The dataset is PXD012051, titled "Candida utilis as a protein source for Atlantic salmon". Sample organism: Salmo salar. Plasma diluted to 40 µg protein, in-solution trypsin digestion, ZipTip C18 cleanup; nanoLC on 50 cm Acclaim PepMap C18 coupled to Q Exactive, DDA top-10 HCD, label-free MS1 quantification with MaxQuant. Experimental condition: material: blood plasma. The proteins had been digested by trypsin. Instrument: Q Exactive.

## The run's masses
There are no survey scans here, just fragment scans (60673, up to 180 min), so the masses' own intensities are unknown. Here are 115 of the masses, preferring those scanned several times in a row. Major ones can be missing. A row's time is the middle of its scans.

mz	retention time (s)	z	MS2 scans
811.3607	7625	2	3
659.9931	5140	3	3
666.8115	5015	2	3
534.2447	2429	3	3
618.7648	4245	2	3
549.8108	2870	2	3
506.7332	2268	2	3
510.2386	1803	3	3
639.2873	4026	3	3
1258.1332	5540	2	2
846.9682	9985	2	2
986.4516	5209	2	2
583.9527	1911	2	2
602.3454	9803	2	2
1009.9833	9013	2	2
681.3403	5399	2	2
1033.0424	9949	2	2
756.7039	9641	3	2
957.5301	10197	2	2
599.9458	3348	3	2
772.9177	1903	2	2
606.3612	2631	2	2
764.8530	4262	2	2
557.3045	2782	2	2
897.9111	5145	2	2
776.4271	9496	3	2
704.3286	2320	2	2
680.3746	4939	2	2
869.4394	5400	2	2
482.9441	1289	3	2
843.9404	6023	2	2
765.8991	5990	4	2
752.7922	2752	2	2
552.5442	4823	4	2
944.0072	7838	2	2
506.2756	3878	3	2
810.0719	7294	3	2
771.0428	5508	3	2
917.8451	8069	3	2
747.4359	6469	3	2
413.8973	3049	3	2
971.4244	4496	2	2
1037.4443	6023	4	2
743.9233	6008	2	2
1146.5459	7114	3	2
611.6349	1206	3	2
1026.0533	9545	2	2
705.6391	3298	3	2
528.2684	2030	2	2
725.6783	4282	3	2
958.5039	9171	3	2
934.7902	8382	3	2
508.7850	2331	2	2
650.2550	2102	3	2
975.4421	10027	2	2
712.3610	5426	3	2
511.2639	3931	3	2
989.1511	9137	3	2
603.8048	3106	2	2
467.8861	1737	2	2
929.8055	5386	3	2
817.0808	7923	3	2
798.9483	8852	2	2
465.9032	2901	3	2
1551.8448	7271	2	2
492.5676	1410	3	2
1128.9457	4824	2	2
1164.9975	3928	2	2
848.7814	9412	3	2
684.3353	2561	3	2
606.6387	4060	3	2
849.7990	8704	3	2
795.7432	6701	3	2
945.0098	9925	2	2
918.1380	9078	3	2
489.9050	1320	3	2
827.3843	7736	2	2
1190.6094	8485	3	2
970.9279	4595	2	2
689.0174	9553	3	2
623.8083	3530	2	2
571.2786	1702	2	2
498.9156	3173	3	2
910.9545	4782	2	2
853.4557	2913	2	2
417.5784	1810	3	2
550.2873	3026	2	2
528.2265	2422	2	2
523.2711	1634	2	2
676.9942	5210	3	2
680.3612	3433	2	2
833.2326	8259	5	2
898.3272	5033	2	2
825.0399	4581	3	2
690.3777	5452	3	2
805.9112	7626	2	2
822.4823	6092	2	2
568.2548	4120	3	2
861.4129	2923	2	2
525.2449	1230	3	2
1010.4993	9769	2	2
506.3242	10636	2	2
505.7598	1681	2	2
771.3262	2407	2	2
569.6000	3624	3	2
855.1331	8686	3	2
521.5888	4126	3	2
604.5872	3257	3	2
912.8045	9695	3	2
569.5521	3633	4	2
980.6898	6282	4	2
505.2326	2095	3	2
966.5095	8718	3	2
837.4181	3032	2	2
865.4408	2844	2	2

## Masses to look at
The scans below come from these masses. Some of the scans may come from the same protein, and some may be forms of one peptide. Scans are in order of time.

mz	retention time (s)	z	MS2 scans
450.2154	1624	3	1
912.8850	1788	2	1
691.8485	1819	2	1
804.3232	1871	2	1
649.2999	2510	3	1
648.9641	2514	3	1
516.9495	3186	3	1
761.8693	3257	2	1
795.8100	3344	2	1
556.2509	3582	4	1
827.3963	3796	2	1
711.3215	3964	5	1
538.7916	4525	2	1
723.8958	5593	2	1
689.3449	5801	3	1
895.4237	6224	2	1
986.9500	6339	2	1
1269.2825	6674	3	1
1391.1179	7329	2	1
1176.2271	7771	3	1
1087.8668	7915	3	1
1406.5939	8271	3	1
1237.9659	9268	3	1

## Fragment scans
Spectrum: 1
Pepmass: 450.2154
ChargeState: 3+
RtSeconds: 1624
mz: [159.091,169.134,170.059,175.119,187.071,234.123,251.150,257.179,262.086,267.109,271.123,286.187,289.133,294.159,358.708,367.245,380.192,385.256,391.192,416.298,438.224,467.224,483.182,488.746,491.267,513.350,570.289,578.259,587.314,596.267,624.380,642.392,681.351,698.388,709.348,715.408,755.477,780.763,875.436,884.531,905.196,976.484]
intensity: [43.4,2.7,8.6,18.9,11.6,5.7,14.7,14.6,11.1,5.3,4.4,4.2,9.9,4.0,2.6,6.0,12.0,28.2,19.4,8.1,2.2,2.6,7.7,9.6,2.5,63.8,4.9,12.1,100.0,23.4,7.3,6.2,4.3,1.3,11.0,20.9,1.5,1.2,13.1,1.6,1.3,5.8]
Ions assigned:
- 159.091: W immonium
- 175.119: y1
- 187.071: b2
- 262.086: TC(+57.02) internal
- 289.133: C(+57.02)K internal
- 294.159: y5²⁺
- 391.192: y3
- 438.224: y7²⁺
- 488.746: y8²⁺
- 570.289: y5-NH3
- 587.314: y5
- 698.388: y6-NH3
- 715.408: y6
- 875.436: y7
- 976.484: y8
Proposed peptides:
* GEWTC(+57.02)KPVSER: high
Probably mixed in: LHESELEPIRK (3+), giving b2 251.150, b3 380.192, y3 416.298, b4 467.224, y4 513.350, b5 596.267, y5 642.392, b6 709.348, y6 755.477

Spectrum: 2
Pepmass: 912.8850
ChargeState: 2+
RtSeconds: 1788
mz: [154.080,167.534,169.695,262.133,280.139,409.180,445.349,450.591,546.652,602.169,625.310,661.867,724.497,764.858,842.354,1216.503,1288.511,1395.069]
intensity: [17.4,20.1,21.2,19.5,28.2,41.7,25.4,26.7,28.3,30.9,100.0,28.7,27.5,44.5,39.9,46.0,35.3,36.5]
Ions assigned:
- 262.133: b3-H2O
- 280.139: b3
- 409.180: b4
- 625.310: y5
- 1216.503: y10
Proposed peptides:
* AAHEEAC(+57.02)TTNDGVMYR: fairly high

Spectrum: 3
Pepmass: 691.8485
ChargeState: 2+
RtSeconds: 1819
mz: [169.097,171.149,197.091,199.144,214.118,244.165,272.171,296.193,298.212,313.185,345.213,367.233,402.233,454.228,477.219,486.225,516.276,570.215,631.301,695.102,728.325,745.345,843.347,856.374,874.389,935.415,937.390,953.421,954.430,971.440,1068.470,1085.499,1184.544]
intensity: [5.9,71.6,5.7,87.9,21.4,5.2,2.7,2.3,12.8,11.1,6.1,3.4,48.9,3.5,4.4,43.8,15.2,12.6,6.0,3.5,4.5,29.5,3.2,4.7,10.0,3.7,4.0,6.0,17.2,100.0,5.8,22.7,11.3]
Ions assigned:
- 171.149: a2
- 199.144: b2
- 214.118: VN internal
- 298.212: b3
- 313.185: VVN internal
- 345.213: y3
- 402.233: y4
- 477.219: y9-H2O²⁺
- 486.225: y9²⁺
- 516.276: y5
- 570.215: PENN(+0.98)N internal
- 631.301: y6
- 728.325: y7-NH3
- 745.345: y7
- 856.374: y8-H2O
- 874.389: y8
- 953.421: y9-H2O
- 971.440: y9
- 1184.544: y11
Proposed peptides:
* VVVNPENN(+0.98)NGPTK: low
* VVVNPENNN(+0.98)GPTK: low
Same sequence; the site is what is uncertain.

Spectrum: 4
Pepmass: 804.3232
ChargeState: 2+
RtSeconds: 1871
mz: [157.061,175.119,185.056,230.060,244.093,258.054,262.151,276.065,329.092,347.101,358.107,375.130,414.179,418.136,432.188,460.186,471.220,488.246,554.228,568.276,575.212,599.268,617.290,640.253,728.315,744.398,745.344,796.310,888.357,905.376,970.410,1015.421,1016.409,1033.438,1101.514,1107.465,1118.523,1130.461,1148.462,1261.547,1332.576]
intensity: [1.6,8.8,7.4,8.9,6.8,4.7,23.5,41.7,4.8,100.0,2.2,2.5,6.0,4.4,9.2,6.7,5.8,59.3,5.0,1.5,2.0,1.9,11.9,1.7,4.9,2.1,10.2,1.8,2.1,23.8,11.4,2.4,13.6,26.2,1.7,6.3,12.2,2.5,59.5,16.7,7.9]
Ions assigned:
- 175.119: y1
- 244.093: DQ internal
- 258.054: b2-H2O
- 262.151: y2
- 276.065: b2
- 329.092: b3-H2O
- 347.101: b3
- 418.136: C(+57.02)QE internal
- 432.188: a4
- 460.186: b4
- 471.220: y4-NH3
- 488.246: y4
- 575.212: b5
- 617.290: y5
- 728.315: y6-NH3
- 745.344: y6
- 888.357: y7-NH3
- 905.376: y7
- 1015.421: y8-H2O
- 1016.409: y8-NH3
- 1033.438: y8
- 1130.461: y9-H2O
- 1148.462: y9
- 1261.547: y10
- 1332.576: y11
Proposed peptides:
* C(+57.02)DAIDQC(+57.02)QEPESR: high

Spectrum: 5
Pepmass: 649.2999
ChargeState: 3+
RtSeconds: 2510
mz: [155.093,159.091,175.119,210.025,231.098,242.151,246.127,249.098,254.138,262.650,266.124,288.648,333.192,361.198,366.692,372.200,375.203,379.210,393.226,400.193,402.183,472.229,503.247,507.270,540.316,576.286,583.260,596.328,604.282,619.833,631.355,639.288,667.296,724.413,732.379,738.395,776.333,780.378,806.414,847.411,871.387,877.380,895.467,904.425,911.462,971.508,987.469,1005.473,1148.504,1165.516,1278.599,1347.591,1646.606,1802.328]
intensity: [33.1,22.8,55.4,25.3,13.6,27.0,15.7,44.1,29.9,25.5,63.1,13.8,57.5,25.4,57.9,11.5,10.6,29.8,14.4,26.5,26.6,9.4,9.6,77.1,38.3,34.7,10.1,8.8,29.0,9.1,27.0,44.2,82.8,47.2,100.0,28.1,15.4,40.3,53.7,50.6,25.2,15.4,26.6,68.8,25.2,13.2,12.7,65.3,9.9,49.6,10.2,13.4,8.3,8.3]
Ions assigned:
- 159.091: W immonium
- 242.151: QL internal
- 249.098: b2-NH3
- 254.138: b4²⁺
- 266.124: b2
- 333.192: y2
- 361.198: b3-H2O
- 366.692: y6²⁺
- 379.210: b3
- 400.193: GRGE internal
- 402.183: LQC(+57.02) internal
- 503.247: y9²⁺
- 507.270: b4
- 583.260: y10²⁺
- 667.296: b5
- 732.379: y6
- 780.378: b6
- 847.411: y7
- 904.425: y8
- 987.469: y9-H2O
- 1005.473: y9
- 1165.516: y10
- 1278.599: y11
Proposed peptides:
* HQLQC(+57.02)LC(+57.02)TGN(+0.98)GRGEWK as its M+1 isotope: medium

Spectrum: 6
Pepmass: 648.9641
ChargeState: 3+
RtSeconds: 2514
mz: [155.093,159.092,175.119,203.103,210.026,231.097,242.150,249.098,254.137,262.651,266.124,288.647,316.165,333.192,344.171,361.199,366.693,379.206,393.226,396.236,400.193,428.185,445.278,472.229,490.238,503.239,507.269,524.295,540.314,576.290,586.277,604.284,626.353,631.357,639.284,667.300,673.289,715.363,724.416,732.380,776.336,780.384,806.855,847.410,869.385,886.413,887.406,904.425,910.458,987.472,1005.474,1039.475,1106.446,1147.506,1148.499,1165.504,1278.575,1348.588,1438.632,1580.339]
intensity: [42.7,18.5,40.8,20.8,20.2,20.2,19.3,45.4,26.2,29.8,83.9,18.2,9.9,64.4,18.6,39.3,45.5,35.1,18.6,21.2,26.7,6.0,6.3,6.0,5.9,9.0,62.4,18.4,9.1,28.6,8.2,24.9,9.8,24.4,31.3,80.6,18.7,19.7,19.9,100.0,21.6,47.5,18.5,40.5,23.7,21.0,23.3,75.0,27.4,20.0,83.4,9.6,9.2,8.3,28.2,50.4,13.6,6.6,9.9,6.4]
Ions assigned:
- 159.092: W immonium
- 242.150: QL internal
- 249.098: b2-NH3
- 254.137: b4²⁺
- 266.124: b2
- 316.165: y2-NH3
- 333.192: y2
- 361.199: b3-H2O
- 366.693: y6²⁺
- 379.206: b3
- 400.193: GRGE internal
- 490.238: b4-NH3
- 503.239: y9²⁺
- 507.269: b4
- 667.300: b5
- 715.363: y6-NH3
- 732.380: y6
- 780.384: b6
- 806.855: b14²⁺
- 847.410: y7
- 886.413: y8-H2O
- 887.406: y8-NH3
- 904.425: y8
- 987.472: y9-H2O
- 1005.474: y9
- 1147.506: y10-H2O
- 1165.504: y10
- 1278.575: y11
- 1438.632: y12
Proposed peptides:
* HQLQC(+57.02)LC(+57.02)TGN(+0.98)GRGEWK: high

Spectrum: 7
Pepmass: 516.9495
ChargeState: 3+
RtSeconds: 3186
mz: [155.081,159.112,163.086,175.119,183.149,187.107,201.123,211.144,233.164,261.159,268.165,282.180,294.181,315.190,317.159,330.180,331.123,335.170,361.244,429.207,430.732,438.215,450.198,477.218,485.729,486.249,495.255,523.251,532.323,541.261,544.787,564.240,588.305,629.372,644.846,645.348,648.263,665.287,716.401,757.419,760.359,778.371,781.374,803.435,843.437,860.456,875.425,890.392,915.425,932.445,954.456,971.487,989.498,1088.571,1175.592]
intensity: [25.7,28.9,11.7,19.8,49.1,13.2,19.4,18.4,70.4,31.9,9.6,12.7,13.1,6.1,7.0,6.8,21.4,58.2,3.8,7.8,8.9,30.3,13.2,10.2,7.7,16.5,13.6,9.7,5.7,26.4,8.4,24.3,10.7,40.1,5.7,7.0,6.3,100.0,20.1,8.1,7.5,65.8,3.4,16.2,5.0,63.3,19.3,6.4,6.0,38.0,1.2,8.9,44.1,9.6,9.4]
Ions assigned:
- 175.119: y1
- 233.164: a2
- 261.159: b2
- 315.190: y5²⁺
- 430.732: y8²⁺
- 486.249: y9-H2O²⁺
- 495.255: y9²⁺
- 532.323: y4
- 544.787: y10²⁺
- 588.305: y11²⁺
- 629.372: y5
- 644.846: y12²⁺
- 645.348: y12²⁺ 13C
- 716.401: y6
- 803.435: y7
- 843.437: y8-NH3
- 860.456: y8
- 971.487: y9-H2O
- 989.498: y9
- 1088.571: y10
- 1175.592: y11
Proposed peptides:
* LFLSVEGSSPTQKR: high

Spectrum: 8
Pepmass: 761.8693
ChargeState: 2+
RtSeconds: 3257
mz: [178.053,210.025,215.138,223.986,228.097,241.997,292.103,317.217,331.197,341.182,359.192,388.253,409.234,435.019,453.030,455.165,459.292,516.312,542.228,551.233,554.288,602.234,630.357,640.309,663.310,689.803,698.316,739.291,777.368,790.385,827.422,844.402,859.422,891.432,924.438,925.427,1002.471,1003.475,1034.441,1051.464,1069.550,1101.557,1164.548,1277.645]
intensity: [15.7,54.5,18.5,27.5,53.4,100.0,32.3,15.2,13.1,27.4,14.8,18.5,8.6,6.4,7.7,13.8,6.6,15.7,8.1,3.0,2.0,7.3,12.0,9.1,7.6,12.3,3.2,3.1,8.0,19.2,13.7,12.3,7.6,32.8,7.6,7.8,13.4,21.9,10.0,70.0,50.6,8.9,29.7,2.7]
Ions assigned:
- 228.097: b3-H2O
- 317.217: y3
- 331.197: a4
- 341.182: b4-H2O
- 359.192: b4
- 388.253: y4
- 459.292: y5
- 516.312: y6
- 630.357: y7
- 790.385: y8
- 891.432: y9
- 1034.441: y10-NH3
- 1051.464: y10
- 1164.548: y11
Proposed peptides:
* GSTLLC(+57.02)TC(+57.02)NGAAGIK: high

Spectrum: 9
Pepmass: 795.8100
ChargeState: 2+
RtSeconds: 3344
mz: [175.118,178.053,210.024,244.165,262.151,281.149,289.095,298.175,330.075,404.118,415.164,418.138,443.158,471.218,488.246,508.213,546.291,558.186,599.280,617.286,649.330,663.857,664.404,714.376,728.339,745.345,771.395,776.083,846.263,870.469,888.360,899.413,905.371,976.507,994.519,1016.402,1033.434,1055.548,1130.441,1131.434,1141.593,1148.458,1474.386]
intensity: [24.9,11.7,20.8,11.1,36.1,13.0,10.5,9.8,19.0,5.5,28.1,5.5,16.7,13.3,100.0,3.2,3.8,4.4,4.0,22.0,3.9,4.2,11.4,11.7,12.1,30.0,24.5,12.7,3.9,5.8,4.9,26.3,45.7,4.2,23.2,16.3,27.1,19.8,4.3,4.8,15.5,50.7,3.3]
Relative to scan 4, this peptide measures about 17.03 Da lighter. The peaks in common include scan 4's y1, y2, y4, y5, y6, y7, y8 and y9. Shifted by that mass: that scan's b3 to 330.075, b4 to 443.158, b5 to 558.186.
Ions assigned:
- 175.118: y1
- 262.151: y2
- 289.095: QC(+57.02) internal
- 330.075: b3
- 415.164: a4
- 418.138: C(+57.02)QE internal
- 443.158: b4
- 471.218: y4-NH3
- 488.246: y4
- 508.213: y8-H2O²⁺
- 558.186: b5
- 599.280: y5-H2O
- 617.286: y5
- 745.345: y6
- 846.263: b7
- 905.371: y7
- 1016.402: y8-NH3
- 1033.434: y8
- 1130.441: y9-H2O
- 1131.434: y9-NH3
- 1148.458: y9
Proposed peptides:
* C(+39.99)DAIDQC(+57.02)QEPESR: medium

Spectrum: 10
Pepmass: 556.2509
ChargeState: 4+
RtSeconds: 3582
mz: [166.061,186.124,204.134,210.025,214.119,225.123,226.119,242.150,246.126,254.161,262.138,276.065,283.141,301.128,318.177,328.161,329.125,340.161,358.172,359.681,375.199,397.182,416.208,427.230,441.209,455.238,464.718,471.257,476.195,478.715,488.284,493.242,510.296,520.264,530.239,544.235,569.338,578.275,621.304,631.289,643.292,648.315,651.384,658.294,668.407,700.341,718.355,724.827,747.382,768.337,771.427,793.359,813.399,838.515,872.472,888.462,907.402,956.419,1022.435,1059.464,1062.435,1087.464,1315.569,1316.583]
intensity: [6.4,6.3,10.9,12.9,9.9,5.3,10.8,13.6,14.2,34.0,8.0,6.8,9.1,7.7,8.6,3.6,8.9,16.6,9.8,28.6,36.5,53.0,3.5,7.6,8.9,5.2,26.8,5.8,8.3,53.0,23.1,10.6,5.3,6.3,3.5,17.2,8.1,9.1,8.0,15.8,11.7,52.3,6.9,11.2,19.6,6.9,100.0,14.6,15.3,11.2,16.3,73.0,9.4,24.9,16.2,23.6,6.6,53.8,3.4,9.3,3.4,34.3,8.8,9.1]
Ions assigned:
- 186.124: y2-H2O
- 204.134: y2
- 254.161: b2
- 276.065: DC(+57.02) internal
- 318.177: y3
- 358.172: y4-NH3
- 375.199: y4
- 397.182: b7²⁺
- 471.257: y5-NH3
- 478.715: b8²⁺
- 488.284: y5
- 520.264: b4
- 544.235: b9²⁺
- 621.304: b5
- 631.289: y6-NH3
- 648.315: y6
- 658.294: b11²⁺
- 747.382: y7
- 793.359: b7
- 907.402: y8
- 956.419: b8
- 1022.435: y9
- 1059.464: a9
- 1087.464: b9
- 1315.569: b11
- 1316.583: b11 13C
Proposed peptides:
* RPHETGDYMLDC(+57.02)VC(+57.02)LGNGK: high
Probably mixed in: IKNVNVIGIPQNTMK (3+), giving y4 493.242, b5 569.338, b6 668.407, y6 718.355, b8 838.515, y8 888.462

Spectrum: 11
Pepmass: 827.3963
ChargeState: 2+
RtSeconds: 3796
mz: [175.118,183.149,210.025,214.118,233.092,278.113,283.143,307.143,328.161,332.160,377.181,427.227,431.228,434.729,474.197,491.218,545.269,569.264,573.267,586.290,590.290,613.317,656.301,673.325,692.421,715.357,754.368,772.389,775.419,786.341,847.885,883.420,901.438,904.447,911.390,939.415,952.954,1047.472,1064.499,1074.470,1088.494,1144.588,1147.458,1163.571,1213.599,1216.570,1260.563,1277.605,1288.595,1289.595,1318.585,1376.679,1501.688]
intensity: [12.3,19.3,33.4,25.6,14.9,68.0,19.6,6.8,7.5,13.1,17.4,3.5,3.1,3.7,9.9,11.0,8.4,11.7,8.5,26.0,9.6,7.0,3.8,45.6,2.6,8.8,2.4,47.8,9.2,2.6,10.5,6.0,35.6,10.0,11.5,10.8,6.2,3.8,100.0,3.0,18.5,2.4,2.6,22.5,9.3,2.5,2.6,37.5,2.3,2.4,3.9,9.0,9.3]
Ions assigned:
- 175.118: y1
- 214.118: NV internal
- 278.113: b2
- 328.161: NVN internal
- 377.181: b3
- 427.227: NVNV internal
- 474.197: b4-NH3
- 491.218: b4
- 569.264: y5-NH3
- 573.267: b5-NH3
- 586.290: y5
- 590.290: b5
- 656.301: y6-NH3
- 673.325: y6
- 772.389: y7
- 883.420: y8-H2O
- 901.438: y8
- 1047.472: y9-NH3
- 1064.499: y9
- 1163.571: y10
- 1260.563: y11-NH3
- 1277.605: y11
- 1376.679: y12
Proposed peptides:
* YNVNVYEVSPQGER: high

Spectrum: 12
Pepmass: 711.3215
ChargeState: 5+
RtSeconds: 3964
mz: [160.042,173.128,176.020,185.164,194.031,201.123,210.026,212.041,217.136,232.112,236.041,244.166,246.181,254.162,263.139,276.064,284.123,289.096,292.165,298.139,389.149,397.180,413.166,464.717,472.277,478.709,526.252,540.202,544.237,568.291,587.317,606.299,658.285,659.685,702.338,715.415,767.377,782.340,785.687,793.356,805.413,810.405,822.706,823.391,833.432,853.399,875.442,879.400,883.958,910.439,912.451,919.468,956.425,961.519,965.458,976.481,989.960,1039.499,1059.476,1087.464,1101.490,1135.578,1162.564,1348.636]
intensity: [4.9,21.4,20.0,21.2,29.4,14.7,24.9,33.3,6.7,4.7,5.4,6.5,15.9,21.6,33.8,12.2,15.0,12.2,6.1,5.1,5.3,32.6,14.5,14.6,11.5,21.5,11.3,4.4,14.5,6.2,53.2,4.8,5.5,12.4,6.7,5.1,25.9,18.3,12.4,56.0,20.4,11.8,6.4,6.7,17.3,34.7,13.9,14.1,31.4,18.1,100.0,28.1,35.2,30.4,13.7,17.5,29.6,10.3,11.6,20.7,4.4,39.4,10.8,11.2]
Against scan 10, the neutral mass is about 1330.60 Da heavier. The peaks in common include that scan's b2, b7, b7²⁺, b8, b8²⁺, b9, b9²⁺ and b11²⁺.
Ions assigned:
- 254.162: b2
- 389.149: LDC(+57.02) internal
- 397.180: b7²⁺
- 478.709: b8²⁺
- 544.237: b9²⁺
- 587.317: y5
- 658.285: b11²⁺
- 715.415: y6
- 767.377: y13²⁺
- 793.356: b7
- 822.706: y21³⁺
- 853.399: y15²⁺
- 875.442: y7
- 956.425: b8
- 976.481: y8
- 989.960: y17²⁺
- 1039.499: y18²⁺
- 1087.464: b9
- 1162.564: y9
- 1348.636: y11
Proposed peptides:
* RPHETGDYMLDC(+57.02)VC(+57.02)LGN(+0.98)GKGEWTC(+57.02)KPVSER: high

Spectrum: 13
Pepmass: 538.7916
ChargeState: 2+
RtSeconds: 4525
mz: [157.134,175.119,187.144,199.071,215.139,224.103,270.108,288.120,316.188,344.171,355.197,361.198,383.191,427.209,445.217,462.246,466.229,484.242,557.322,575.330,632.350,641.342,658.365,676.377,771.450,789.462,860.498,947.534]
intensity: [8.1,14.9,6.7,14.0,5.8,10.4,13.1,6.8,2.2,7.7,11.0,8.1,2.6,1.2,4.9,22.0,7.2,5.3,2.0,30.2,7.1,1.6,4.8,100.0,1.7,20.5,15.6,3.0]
Ions assigned:
- 175.119: y1
- 187.144: IT-CO internal
- 199.071: b2-H2O
- 215.139: IT internal
- 270.108: b3-H2O
- 288.120: b3
- 316.188: TLT internal
- 344.171: y2-NH3
- 361.198: y2
- 383.191: b4-H2O
- 445.217: y3-NH3
- 462.246: y3
- 484.242: b5-H2O
- 557.322: y4-H2O
- 575.330: y4
- 658.365: y5-H2O
- 676.377: y5
- 771.450: y6-H2O
- 789.462: y6
- 860.498: y7
- 947.534: y8
Proposed peptides:
* ESAITLTWR: high

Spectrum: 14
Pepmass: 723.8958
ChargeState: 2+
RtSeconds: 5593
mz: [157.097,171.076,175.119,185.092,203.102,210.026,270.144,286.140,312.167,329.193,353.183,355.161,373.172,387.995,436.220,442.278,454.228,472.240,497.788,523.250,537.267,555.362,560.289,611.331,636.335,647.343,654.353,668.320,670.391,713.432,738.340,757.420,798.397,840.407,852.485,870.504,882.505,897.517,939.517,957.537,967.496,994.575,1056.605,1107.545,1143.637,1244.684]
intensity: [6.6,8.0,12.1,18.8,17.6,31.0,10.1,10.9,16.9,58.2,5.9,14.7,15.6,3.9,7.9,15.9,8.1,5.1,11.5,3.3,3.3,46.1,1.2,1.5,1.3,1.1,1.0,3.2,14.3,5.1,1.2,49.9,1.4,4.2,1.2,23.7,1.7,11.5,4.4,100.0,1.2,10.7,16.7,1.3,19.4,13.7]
Ions assigned:
- 175.119: y1
- 185.092: b2-H2O
- 203.102: b2
- 286.140: b3-H2O
- 312.167: y3-NH3
- 329.193: y3
- 373.172: b4-H2O
- 442.278: y4
- 472.240: b5-H2O
- 555.362: y5
- 670.391: y6
- 757.420: y7
- 870.504: y8
- 957.537: y9
- 1056.605: y10
- 1143.637: y11
- 1244.684: y12
Proposed peptides:
* TTTSVSISDLLPGR: high

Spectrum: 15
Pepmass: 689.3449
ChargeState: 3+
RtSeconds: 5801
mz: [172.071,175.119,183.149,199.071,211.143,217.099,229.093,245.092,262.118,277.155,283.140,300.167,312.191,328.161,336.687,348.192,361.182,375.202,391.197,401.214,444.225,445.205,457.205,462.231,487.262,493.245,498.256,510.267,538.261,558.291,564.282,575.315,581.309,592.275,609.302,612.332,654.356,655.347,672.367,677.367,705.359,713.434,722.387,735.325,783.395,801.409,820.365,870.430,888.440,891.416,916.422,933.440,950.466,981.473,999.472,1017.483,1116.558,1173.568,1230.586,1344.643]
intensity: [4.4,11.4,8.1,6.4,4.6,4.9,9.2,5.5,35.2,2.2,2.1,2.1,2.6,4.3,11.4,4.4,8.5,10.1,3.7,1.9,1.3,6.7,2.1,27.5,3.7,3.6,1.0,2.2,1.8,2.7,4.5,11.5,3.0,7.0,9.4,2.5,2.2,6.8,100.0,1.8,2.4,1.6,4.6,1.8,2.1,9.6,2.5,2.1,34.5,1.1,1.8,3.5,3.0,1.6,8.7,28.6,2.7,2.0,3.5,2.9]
Ions assigned:
- 172.071: NG internal
- 175.119: y1
- 183.149: PL-CO internal
- 211.143: PL internal
- 229.093: NGG internal
- 245.092: b2-NH3
- 262.118: b2
- 277.155: IY internal
- 312.191: PLT internal
- 328.161: NGGV internal
- 336.687: y6²⁺
- 348.192: IYA internal
- 361.182: y3
- 375.202: b3
- 391.197: NIY internal
- 445.205: y4-NH3
- 462.231: y4
- 498.256: PLTGE internal
- 510.267: a4
- 538.261: b4
- 558.291: y5-NH3
- 575.315: y5
- 581.309: a5
- 592.275: b5-NH3
- 609.302: b5
- 654.356: y6-H2O
- 655.347: y6-NH3
- 672.367: y6
- 705.359: b6-NH3
- 722.387: b6
- 783.395: y7-H2O
- 801.409: y7
- 870.430: y8-H2O
- 888.440: y8
- 933.440: b9-NH3
- 950.466: b9
- 999.472: y9-H2O
- 1017.483: y9
- 1116.558: y10
- 1173.568: y11
- 1230.586: y12
- 1344.643: y13
Proposed peptides:
* FNIYAINGGVESEPLTGER: high

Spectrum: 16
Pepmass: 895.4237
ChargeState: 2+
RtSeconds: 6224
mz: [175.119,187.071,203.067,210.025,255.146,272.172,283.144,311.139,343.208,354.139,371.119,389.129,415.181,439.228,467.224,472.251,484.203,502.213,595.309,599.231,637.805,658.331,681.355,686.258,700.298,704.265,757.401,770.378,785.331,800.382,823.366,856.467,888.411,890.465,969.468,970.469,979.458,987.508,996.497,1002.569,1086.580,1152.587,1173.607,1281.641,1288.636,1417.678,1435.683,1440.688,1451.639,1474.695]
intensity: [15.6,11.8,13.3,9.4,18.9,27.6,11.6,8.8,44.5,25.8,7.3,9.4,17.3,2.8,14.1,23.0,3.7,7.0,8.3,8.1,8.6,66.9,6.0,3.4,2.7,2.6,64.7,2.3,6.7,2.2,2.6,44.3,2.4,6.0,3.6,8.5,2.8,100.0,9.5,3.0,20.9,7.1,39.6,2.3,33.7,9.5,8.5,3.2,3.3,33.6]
Ions assigned:
- 175.119: y1
- 187.071: GE internal
- 203.067: b2
- 255.146: y2-NH3
- 272.172: y2
- 343.208: y3
- 389.129: GEDS internal
- 415.181: DIGE internal
- 472.251: y4
- 484.203: b5-H2O
- 502.213: b5
- 599.231: b6-H2O
- 658.331: y5
- 686.258: b7-H2O
- 757.401: y6
- 785.331: b8-H2O
- 856.467: y7
- 987.508: y8
- 1086.580: y9
- 1173.607: y10
- 1288.636: y11
- 1417.678: y12
- 1474.695: y13
Proposed peptides:
* SDIGEDSVMVVWEAPR: high

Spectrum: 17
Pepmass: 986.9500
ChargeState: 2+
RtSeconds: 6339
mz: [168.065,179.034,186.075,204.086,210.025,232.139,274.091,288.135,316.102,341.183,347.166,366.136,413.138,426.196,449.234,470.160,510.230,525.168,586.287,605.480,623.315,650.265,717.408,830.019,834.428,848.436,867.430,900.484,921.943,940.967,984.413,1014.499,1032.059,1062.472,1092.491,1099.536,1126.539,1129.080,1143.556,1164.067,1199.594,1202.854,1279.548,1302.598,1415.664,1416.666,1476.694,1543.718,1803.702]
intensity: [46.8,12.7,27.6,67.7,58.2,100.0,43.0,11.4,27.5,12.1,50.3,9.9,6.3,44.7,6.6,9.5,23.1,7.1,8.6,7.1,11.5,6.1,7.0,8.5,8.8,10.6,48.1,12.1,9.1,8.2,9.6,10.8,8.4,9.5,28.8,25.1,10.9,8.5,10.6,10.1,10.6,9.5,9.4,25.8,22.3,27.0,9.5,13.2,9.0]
Ions assigned:
- 232.139: y2
- 347.166: y3
- 413.138: b5-NH3
- 470.160: b6-NH3
- 510.230: y4
- 623.315: y5
- 867.430: y7
- 1014.499: y8
- 1302.598: y10
- 1415.664: y11
- 1416.666: y11 13C
- 1543.718: y13
Proposed peptides:
* GGNSNGALC(+57.02)QFPFLYN(+0.98)GR: high

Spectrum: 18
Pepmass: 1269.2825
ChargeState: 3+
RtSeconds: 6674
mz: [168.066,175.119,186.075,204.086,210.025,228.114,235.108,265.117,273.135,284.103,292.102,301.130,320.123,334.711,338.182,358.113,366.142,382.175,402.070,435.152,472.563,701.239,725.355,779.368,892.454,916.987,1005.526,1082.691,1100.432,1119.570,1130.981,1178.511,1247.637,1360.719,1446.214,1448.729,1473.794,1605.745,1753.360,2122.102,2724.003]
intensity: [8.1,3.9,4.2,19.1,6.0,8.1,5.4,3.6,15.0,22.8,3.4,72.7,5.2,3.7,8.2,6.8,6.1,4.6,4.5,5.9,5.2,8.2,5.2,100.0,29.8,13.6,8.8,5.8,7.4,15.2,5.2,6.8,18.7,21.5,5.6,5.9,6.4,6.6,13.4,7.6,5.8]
Ions assigned:
- 175.119: y1
- 273.135: a2
- 301.130: b2
- 338.182: y2
- 435.152: b8-NH3²⁺
- 779.368: y6
- 892.454: y7
- 1005.526: y8
- 1100.432: b10
- 1119.570: y9
- 1247.637: y10
- 1360.719: y11
- 1473.794: y12
- 1753.360: y32²⁺
- 2122.102: y19
Proposed peptides:
* YHPGSNDDDVKELN(+0.98)VGGATNTFLLQNLLPNTEYR: low
* YHPGSNDDDVKELNVGGATN(+0.98)TFLLQNLLPNTEYR: very low

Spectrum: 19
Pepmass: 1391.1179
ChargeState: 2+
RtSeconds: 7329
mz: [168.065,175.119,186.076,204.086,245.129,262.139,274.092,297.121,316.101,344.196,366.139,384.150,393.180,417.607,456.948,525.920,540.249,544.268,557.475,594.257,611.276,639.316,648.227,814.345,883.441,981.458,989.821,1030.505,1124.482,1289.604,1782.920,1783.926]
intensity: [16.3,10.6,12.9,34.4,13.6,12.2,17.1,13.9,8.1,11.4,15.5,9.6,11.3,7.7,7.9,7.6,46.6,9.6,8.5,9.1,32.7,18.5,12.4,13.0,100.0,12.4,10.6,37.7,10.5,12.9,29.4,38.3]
Ions assigned:
- 245.129: FP internal
- 262.139: y2
- 297.121: b3-H2O
- 344.196: VFP internal
- 384.150: b4-H2O
- 393.180: y3
- 540.249: y4
- 611.276: b6-H2O
- 639.316: y5
- 883.441: y7
- 1030.505: y8
- 1289.604: y10
Proposed peptides:
* EGQSQVYGGNSEGQAC(+57.02)VFPFVFMDK: fairly high

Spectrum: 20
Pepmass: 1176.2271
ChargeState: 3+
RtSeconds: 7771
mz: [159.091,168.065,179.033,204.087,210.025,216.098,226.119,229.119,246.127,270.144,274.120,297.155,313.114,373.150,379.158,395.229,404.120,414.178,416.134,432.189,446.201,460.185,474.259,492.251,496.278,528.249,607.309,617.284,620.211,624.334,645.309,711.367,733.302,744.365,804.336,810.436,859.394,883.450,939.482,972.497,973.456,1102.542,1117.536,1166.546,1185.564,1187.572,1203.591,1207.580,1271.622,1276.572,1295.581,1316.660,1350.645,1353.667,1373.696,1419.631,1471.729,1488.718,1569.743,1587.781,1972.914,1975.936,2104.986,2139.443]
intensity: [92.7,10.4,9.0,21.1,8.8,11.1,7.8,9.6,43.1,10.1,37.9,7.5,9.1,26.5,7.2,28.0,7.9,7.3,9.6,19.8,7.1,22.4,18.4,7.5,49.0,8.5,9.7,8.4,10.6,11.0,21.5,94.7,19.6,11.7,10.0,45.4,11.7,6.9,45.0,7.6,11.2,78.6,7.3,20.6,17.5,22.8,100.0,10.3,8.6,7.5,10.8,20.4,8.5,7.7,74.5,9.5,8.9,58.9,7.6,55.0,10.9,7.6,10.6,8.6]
Ions assigned:
- 159.091: W immonium
- 216.098: SQ internal
- 229.119: EV internal
- 274.120: WS internal
- 373.150: b3
- 395.229: y3
- 404.120: DQC(+57.02) internal
- 432.189: a4
- 460.185: b4
- 496.278: y4
- 607.309: y5-NH3
- 620.211: b5
- 624.334: y5
- 711.367: y6
- 733.302: b6
- 804.336: b7
- 810.436: y7
- 939.482: y8
- 1102.542: y9
- 1185.564: y10-H2O
- 1203.591: y10
- 1271.622: y22-H2O²⁺
- 1295.581: b11
- 1316.660: y11
- 1353.667: y23-NH3²⁺
- 1373.696: y12
- 1488.718: y13
- 1587.781: y14
Proposed peptides:
* GEWSC(+57.02)IAYSQLKDQC(+57.02)IVDGLTYEVSQTFTK: high

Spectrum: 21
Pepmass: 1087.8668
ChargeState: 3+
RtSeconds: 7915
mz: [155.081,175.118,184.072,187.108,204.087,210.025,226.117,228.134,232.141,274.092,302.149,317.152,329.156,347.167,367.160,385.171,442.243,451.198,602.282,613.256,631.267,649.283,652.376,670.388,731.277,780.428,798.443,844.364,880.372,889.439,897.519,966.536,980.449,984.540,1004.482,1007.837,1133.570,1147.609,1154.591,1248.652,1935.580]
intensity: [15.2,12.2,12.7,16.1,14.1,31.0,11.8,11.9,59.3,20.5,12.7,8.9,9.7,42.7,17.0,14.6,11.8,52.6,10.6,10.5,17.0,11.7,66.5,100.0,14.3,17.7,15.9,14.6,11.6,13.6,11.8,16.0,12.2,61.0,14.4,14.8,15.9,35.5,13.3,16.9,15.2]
Ions assigned:
- 155.081: PG internal
- 175.118: y1
- 187.108: a2
- 226.117: QP internal
- 228.134: VQ internal
- 232.141: y2
- 329.156: y3-H2O
- 347.167: y3
- 385.171: b4-H2O
- 442.243: y4-H2O
- 649.283: PGTEYT internal
- 670.388: y6
- 731.277: b8-H2O
- 798.443: y7
- 844.364: b9-H2O
- 889.439: y16-H2O²⁺
- 897.519: y8
- 966.536: y9-H2O
- 984.540: y9
- 1147.609: y10
- 1248.652: y11
Proposed peptides:
* DVTSDSGSIFVSGLTPGTEYTYSVQPIIN(+0.98)GR: fairly high

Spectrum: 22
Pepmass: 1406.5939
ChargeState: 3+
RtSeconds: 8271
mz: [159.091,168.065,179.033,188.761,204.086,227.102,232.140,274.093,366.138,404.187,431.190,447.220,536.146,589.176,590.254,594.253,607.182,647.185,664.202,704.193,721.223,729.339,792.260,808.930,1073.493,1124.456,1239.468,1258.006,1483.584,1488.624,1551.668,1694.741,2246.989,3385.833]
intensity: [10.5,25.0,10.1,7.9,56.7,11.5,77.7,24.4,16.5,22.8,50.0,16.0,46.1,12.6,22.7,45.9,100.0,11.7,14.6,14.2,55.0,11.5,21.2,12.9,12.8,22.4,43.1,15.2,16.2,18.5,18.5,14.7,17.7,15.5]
Ions assigned:
- 159.091: W immonium
- 232.140: y2
- 404.187: y4
- 536.146: b4-NH3
- 590.254: y6
- 607.182: b5-NH3
- 664.202: b6-NH3
- 721.223: b7-NH3
- 792.260: b8-NH3
- 1124.456: y10
- 1239.468: y11
- 2246.989: b20
Proposed peptides:
* C(+57.02)YDNAGGASYVVGQTWEKPYQGWMMVDC(+57.02)TC(+57.02)LGEGN(+0.98)GR: low

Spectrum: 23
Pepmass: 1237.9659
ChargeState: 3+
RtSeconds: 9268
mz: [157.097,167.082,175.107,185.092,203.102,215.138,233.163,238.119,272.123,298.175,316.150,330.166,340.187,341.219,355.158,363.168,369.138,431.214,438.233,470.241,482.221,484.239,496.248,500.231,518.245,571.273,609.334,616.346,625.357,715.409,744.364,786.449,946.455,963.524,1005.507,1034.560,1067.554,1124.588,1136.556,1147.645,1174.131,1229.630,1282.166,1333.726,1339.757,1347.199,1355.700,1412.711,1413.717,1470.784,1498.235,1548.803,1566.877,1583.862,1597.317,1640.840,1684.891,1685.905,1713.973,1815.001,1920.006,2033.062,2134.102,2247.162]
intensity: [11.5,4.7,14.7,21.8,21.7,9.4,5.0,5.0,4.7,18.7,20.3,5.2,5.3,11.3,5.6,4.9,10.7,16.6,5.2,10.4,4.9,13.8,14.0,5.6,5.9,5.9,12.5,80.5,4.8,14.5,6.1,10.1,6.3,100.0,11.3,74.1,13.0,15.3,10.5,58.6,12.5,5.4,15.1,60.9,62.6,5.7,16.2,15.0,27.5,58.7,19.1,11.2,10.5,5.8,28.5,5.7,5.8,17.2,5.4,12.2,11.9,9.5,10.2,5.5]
Ions assigned:
- 175.107: a2
- 185.092: b2-H2O
- 203.102: b2
- 215.138: TL internal
- 298.175: b3-H2O
- 316.150: LDS internal
- 330.166: TLD internal
- 431.214: b4
- 484.239: PTGLD internal
- 496.248: y4
- 500.231: b5-H2O
- 518.245: b5
- 609.334: y5
- 963.524: y9
- 1034.560: y10
- 1124.588: y20²⁺
- 1147.645: y11
- 1174.131: y21²⁺
- 1229.630: y22-H2O²⁺
- 1282.166: y23²⁺
- 1333.726: y12
- 1347.199: y24-NH3²⁺
- 1355.700: y24²⁺
- 1470.784: y13
- 1548.803: y28²⁺
- 1583.862: y14
- 1597.317: y29²⁺
- 1640.840: y30²⁺
- 1684.891: y15
- 1685.905: y15 13C
Proposed peptides:
* TTLDSPTGLDFSEVLTN(+0.98)SFTIHWLAPSAVITGYR as its M+1 isotope: medium
* TTLDSPTGLDFSEVLTNSFTIHWLAPSAVITGYR as its M+2 isotope: very low
Deamidation and a 13C precursor both add about 1 Da.

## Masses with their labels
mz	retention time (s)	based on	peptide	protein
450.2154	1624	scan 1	GEWTC(+57.02)KPVSER	Fibronectin (A0ABM3D583)
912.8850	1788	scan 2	AAHEEAC(+57.02)TTNDGVMYR	Fibronectin (A0ABM3D583)
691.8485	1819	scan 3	VVVNPENN(+0.98)NGPTK (site uncertain)	a variant or close relative of Fibronectin (A0ABM3D583)
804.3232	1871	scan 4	C(+57.02)DAIDQC(+57.02)QEPESR	Fibronectin (A0ABM3D583)
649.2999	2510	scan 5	HQLQC(+57.02)LC(+57.02)TGN(+0.98)GRGEWK as its M+1 isotope (uncertain)	Fibronectin (A0ABM3D583), if the peptide is right
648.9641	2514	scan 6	HQLQC(+57.02)LC(+57.02)TGN(+0.98)GRGEWK	Fibronectin (A0ABM3D583)
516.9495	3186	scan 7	LFLSVEGSSPTQKR	Fibronectin (A0ABM3D583)
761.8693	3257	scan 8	GSTLLC(+57.02)TC(+57.02)NGAAGIK	Fibronectin (A0ABM3D583)
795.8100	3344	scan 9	C(+39.99)DAIDQC(+57.02)QEPESR (uncertain)	Fibronectin (A0ABM3D583), if the peptide is right
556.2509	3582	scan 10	RPHETGDYMLDC(+57.02)VC(+57.02)LGNGK	Fibronectin (A0ABM3D583)
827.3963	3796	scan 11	YNVNVYEVSPQGER	Fibronectin (A0ABM3D583)
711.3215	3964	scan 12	RPHETGDYMLDC(+57.02)VC(+57.02)LGN(+0.98)GKGEWTC(+57.02)KPVSER	Fibronectin (A0ABM3D583)
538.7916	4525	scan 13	ESAITLTWR	a variant or close relative of Fibronectin (A0ABM3D583)
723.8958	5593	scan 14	TTTSVSISDLLPGR	Fibronectin (A0ABM3D583)
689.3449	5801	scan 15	FNIYAINGGVESEPLTGER	Fibronectin (A0ABM3D583)
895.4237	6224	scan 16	SDIGEDSVMVVWEAPR	Fibronectin (A0ABM3D583)
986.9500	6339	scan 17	GGNSNGALC(+57.02)QFPFLYN(+0.98)GR	Fibronectin (A0ABM3D583)
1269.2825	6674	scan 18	YHPGSNDDDVKELN(+0.98)VGGATNTFLLQNLLPNTEYR (uncertain)	a variant or close relative of Fibronectin (A0ABM3D583), if the peptide is right
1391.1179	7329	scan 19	EGQSQVYGGNSEGQAC(+57.02)VFPFVFMDK	Fibronectin (A0ABM3D583)
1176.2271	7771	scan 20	GEWSC(+57.02)IAYSQLKDQC(+57.02)IVDGLTYEVSQTFTK	Fibronectin (A0ABM3D583)
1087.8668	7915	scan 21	DVTSDSGSIFVSGLTPGTEYTYSVQPIIN(+0.98)GR	Fibronectin (A0ABM3D583)
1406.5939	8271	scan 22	C(+57.02)YDNAGGASYVVGQTWEKPYQGWMMVDC(+57.02)TC(+57.02)LGEGN(+0.98)GR (uncertain)	Fibronectin (A0ABM3D583), if the peptide is right
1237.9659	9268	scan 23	TTLDSPTGLDFSEVLTN(+0.98)SFTIHWLAPSAVITGYR as its M+1 isotope (uncertain)	a variant or close relative of Fibronectin (A0ABM3D583)

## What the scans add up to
- Scans 1, 2, 3, 4, 6, 7, 8, 10, 11, 12, 13, 14, 15, 16, 17, 19, 20, 21 and 23: 19 peptides of Fibronectin (LOC106593628, A0ABM3D583) or of its close relatives. Scans 5, 9, 18 and 22 may belong here too.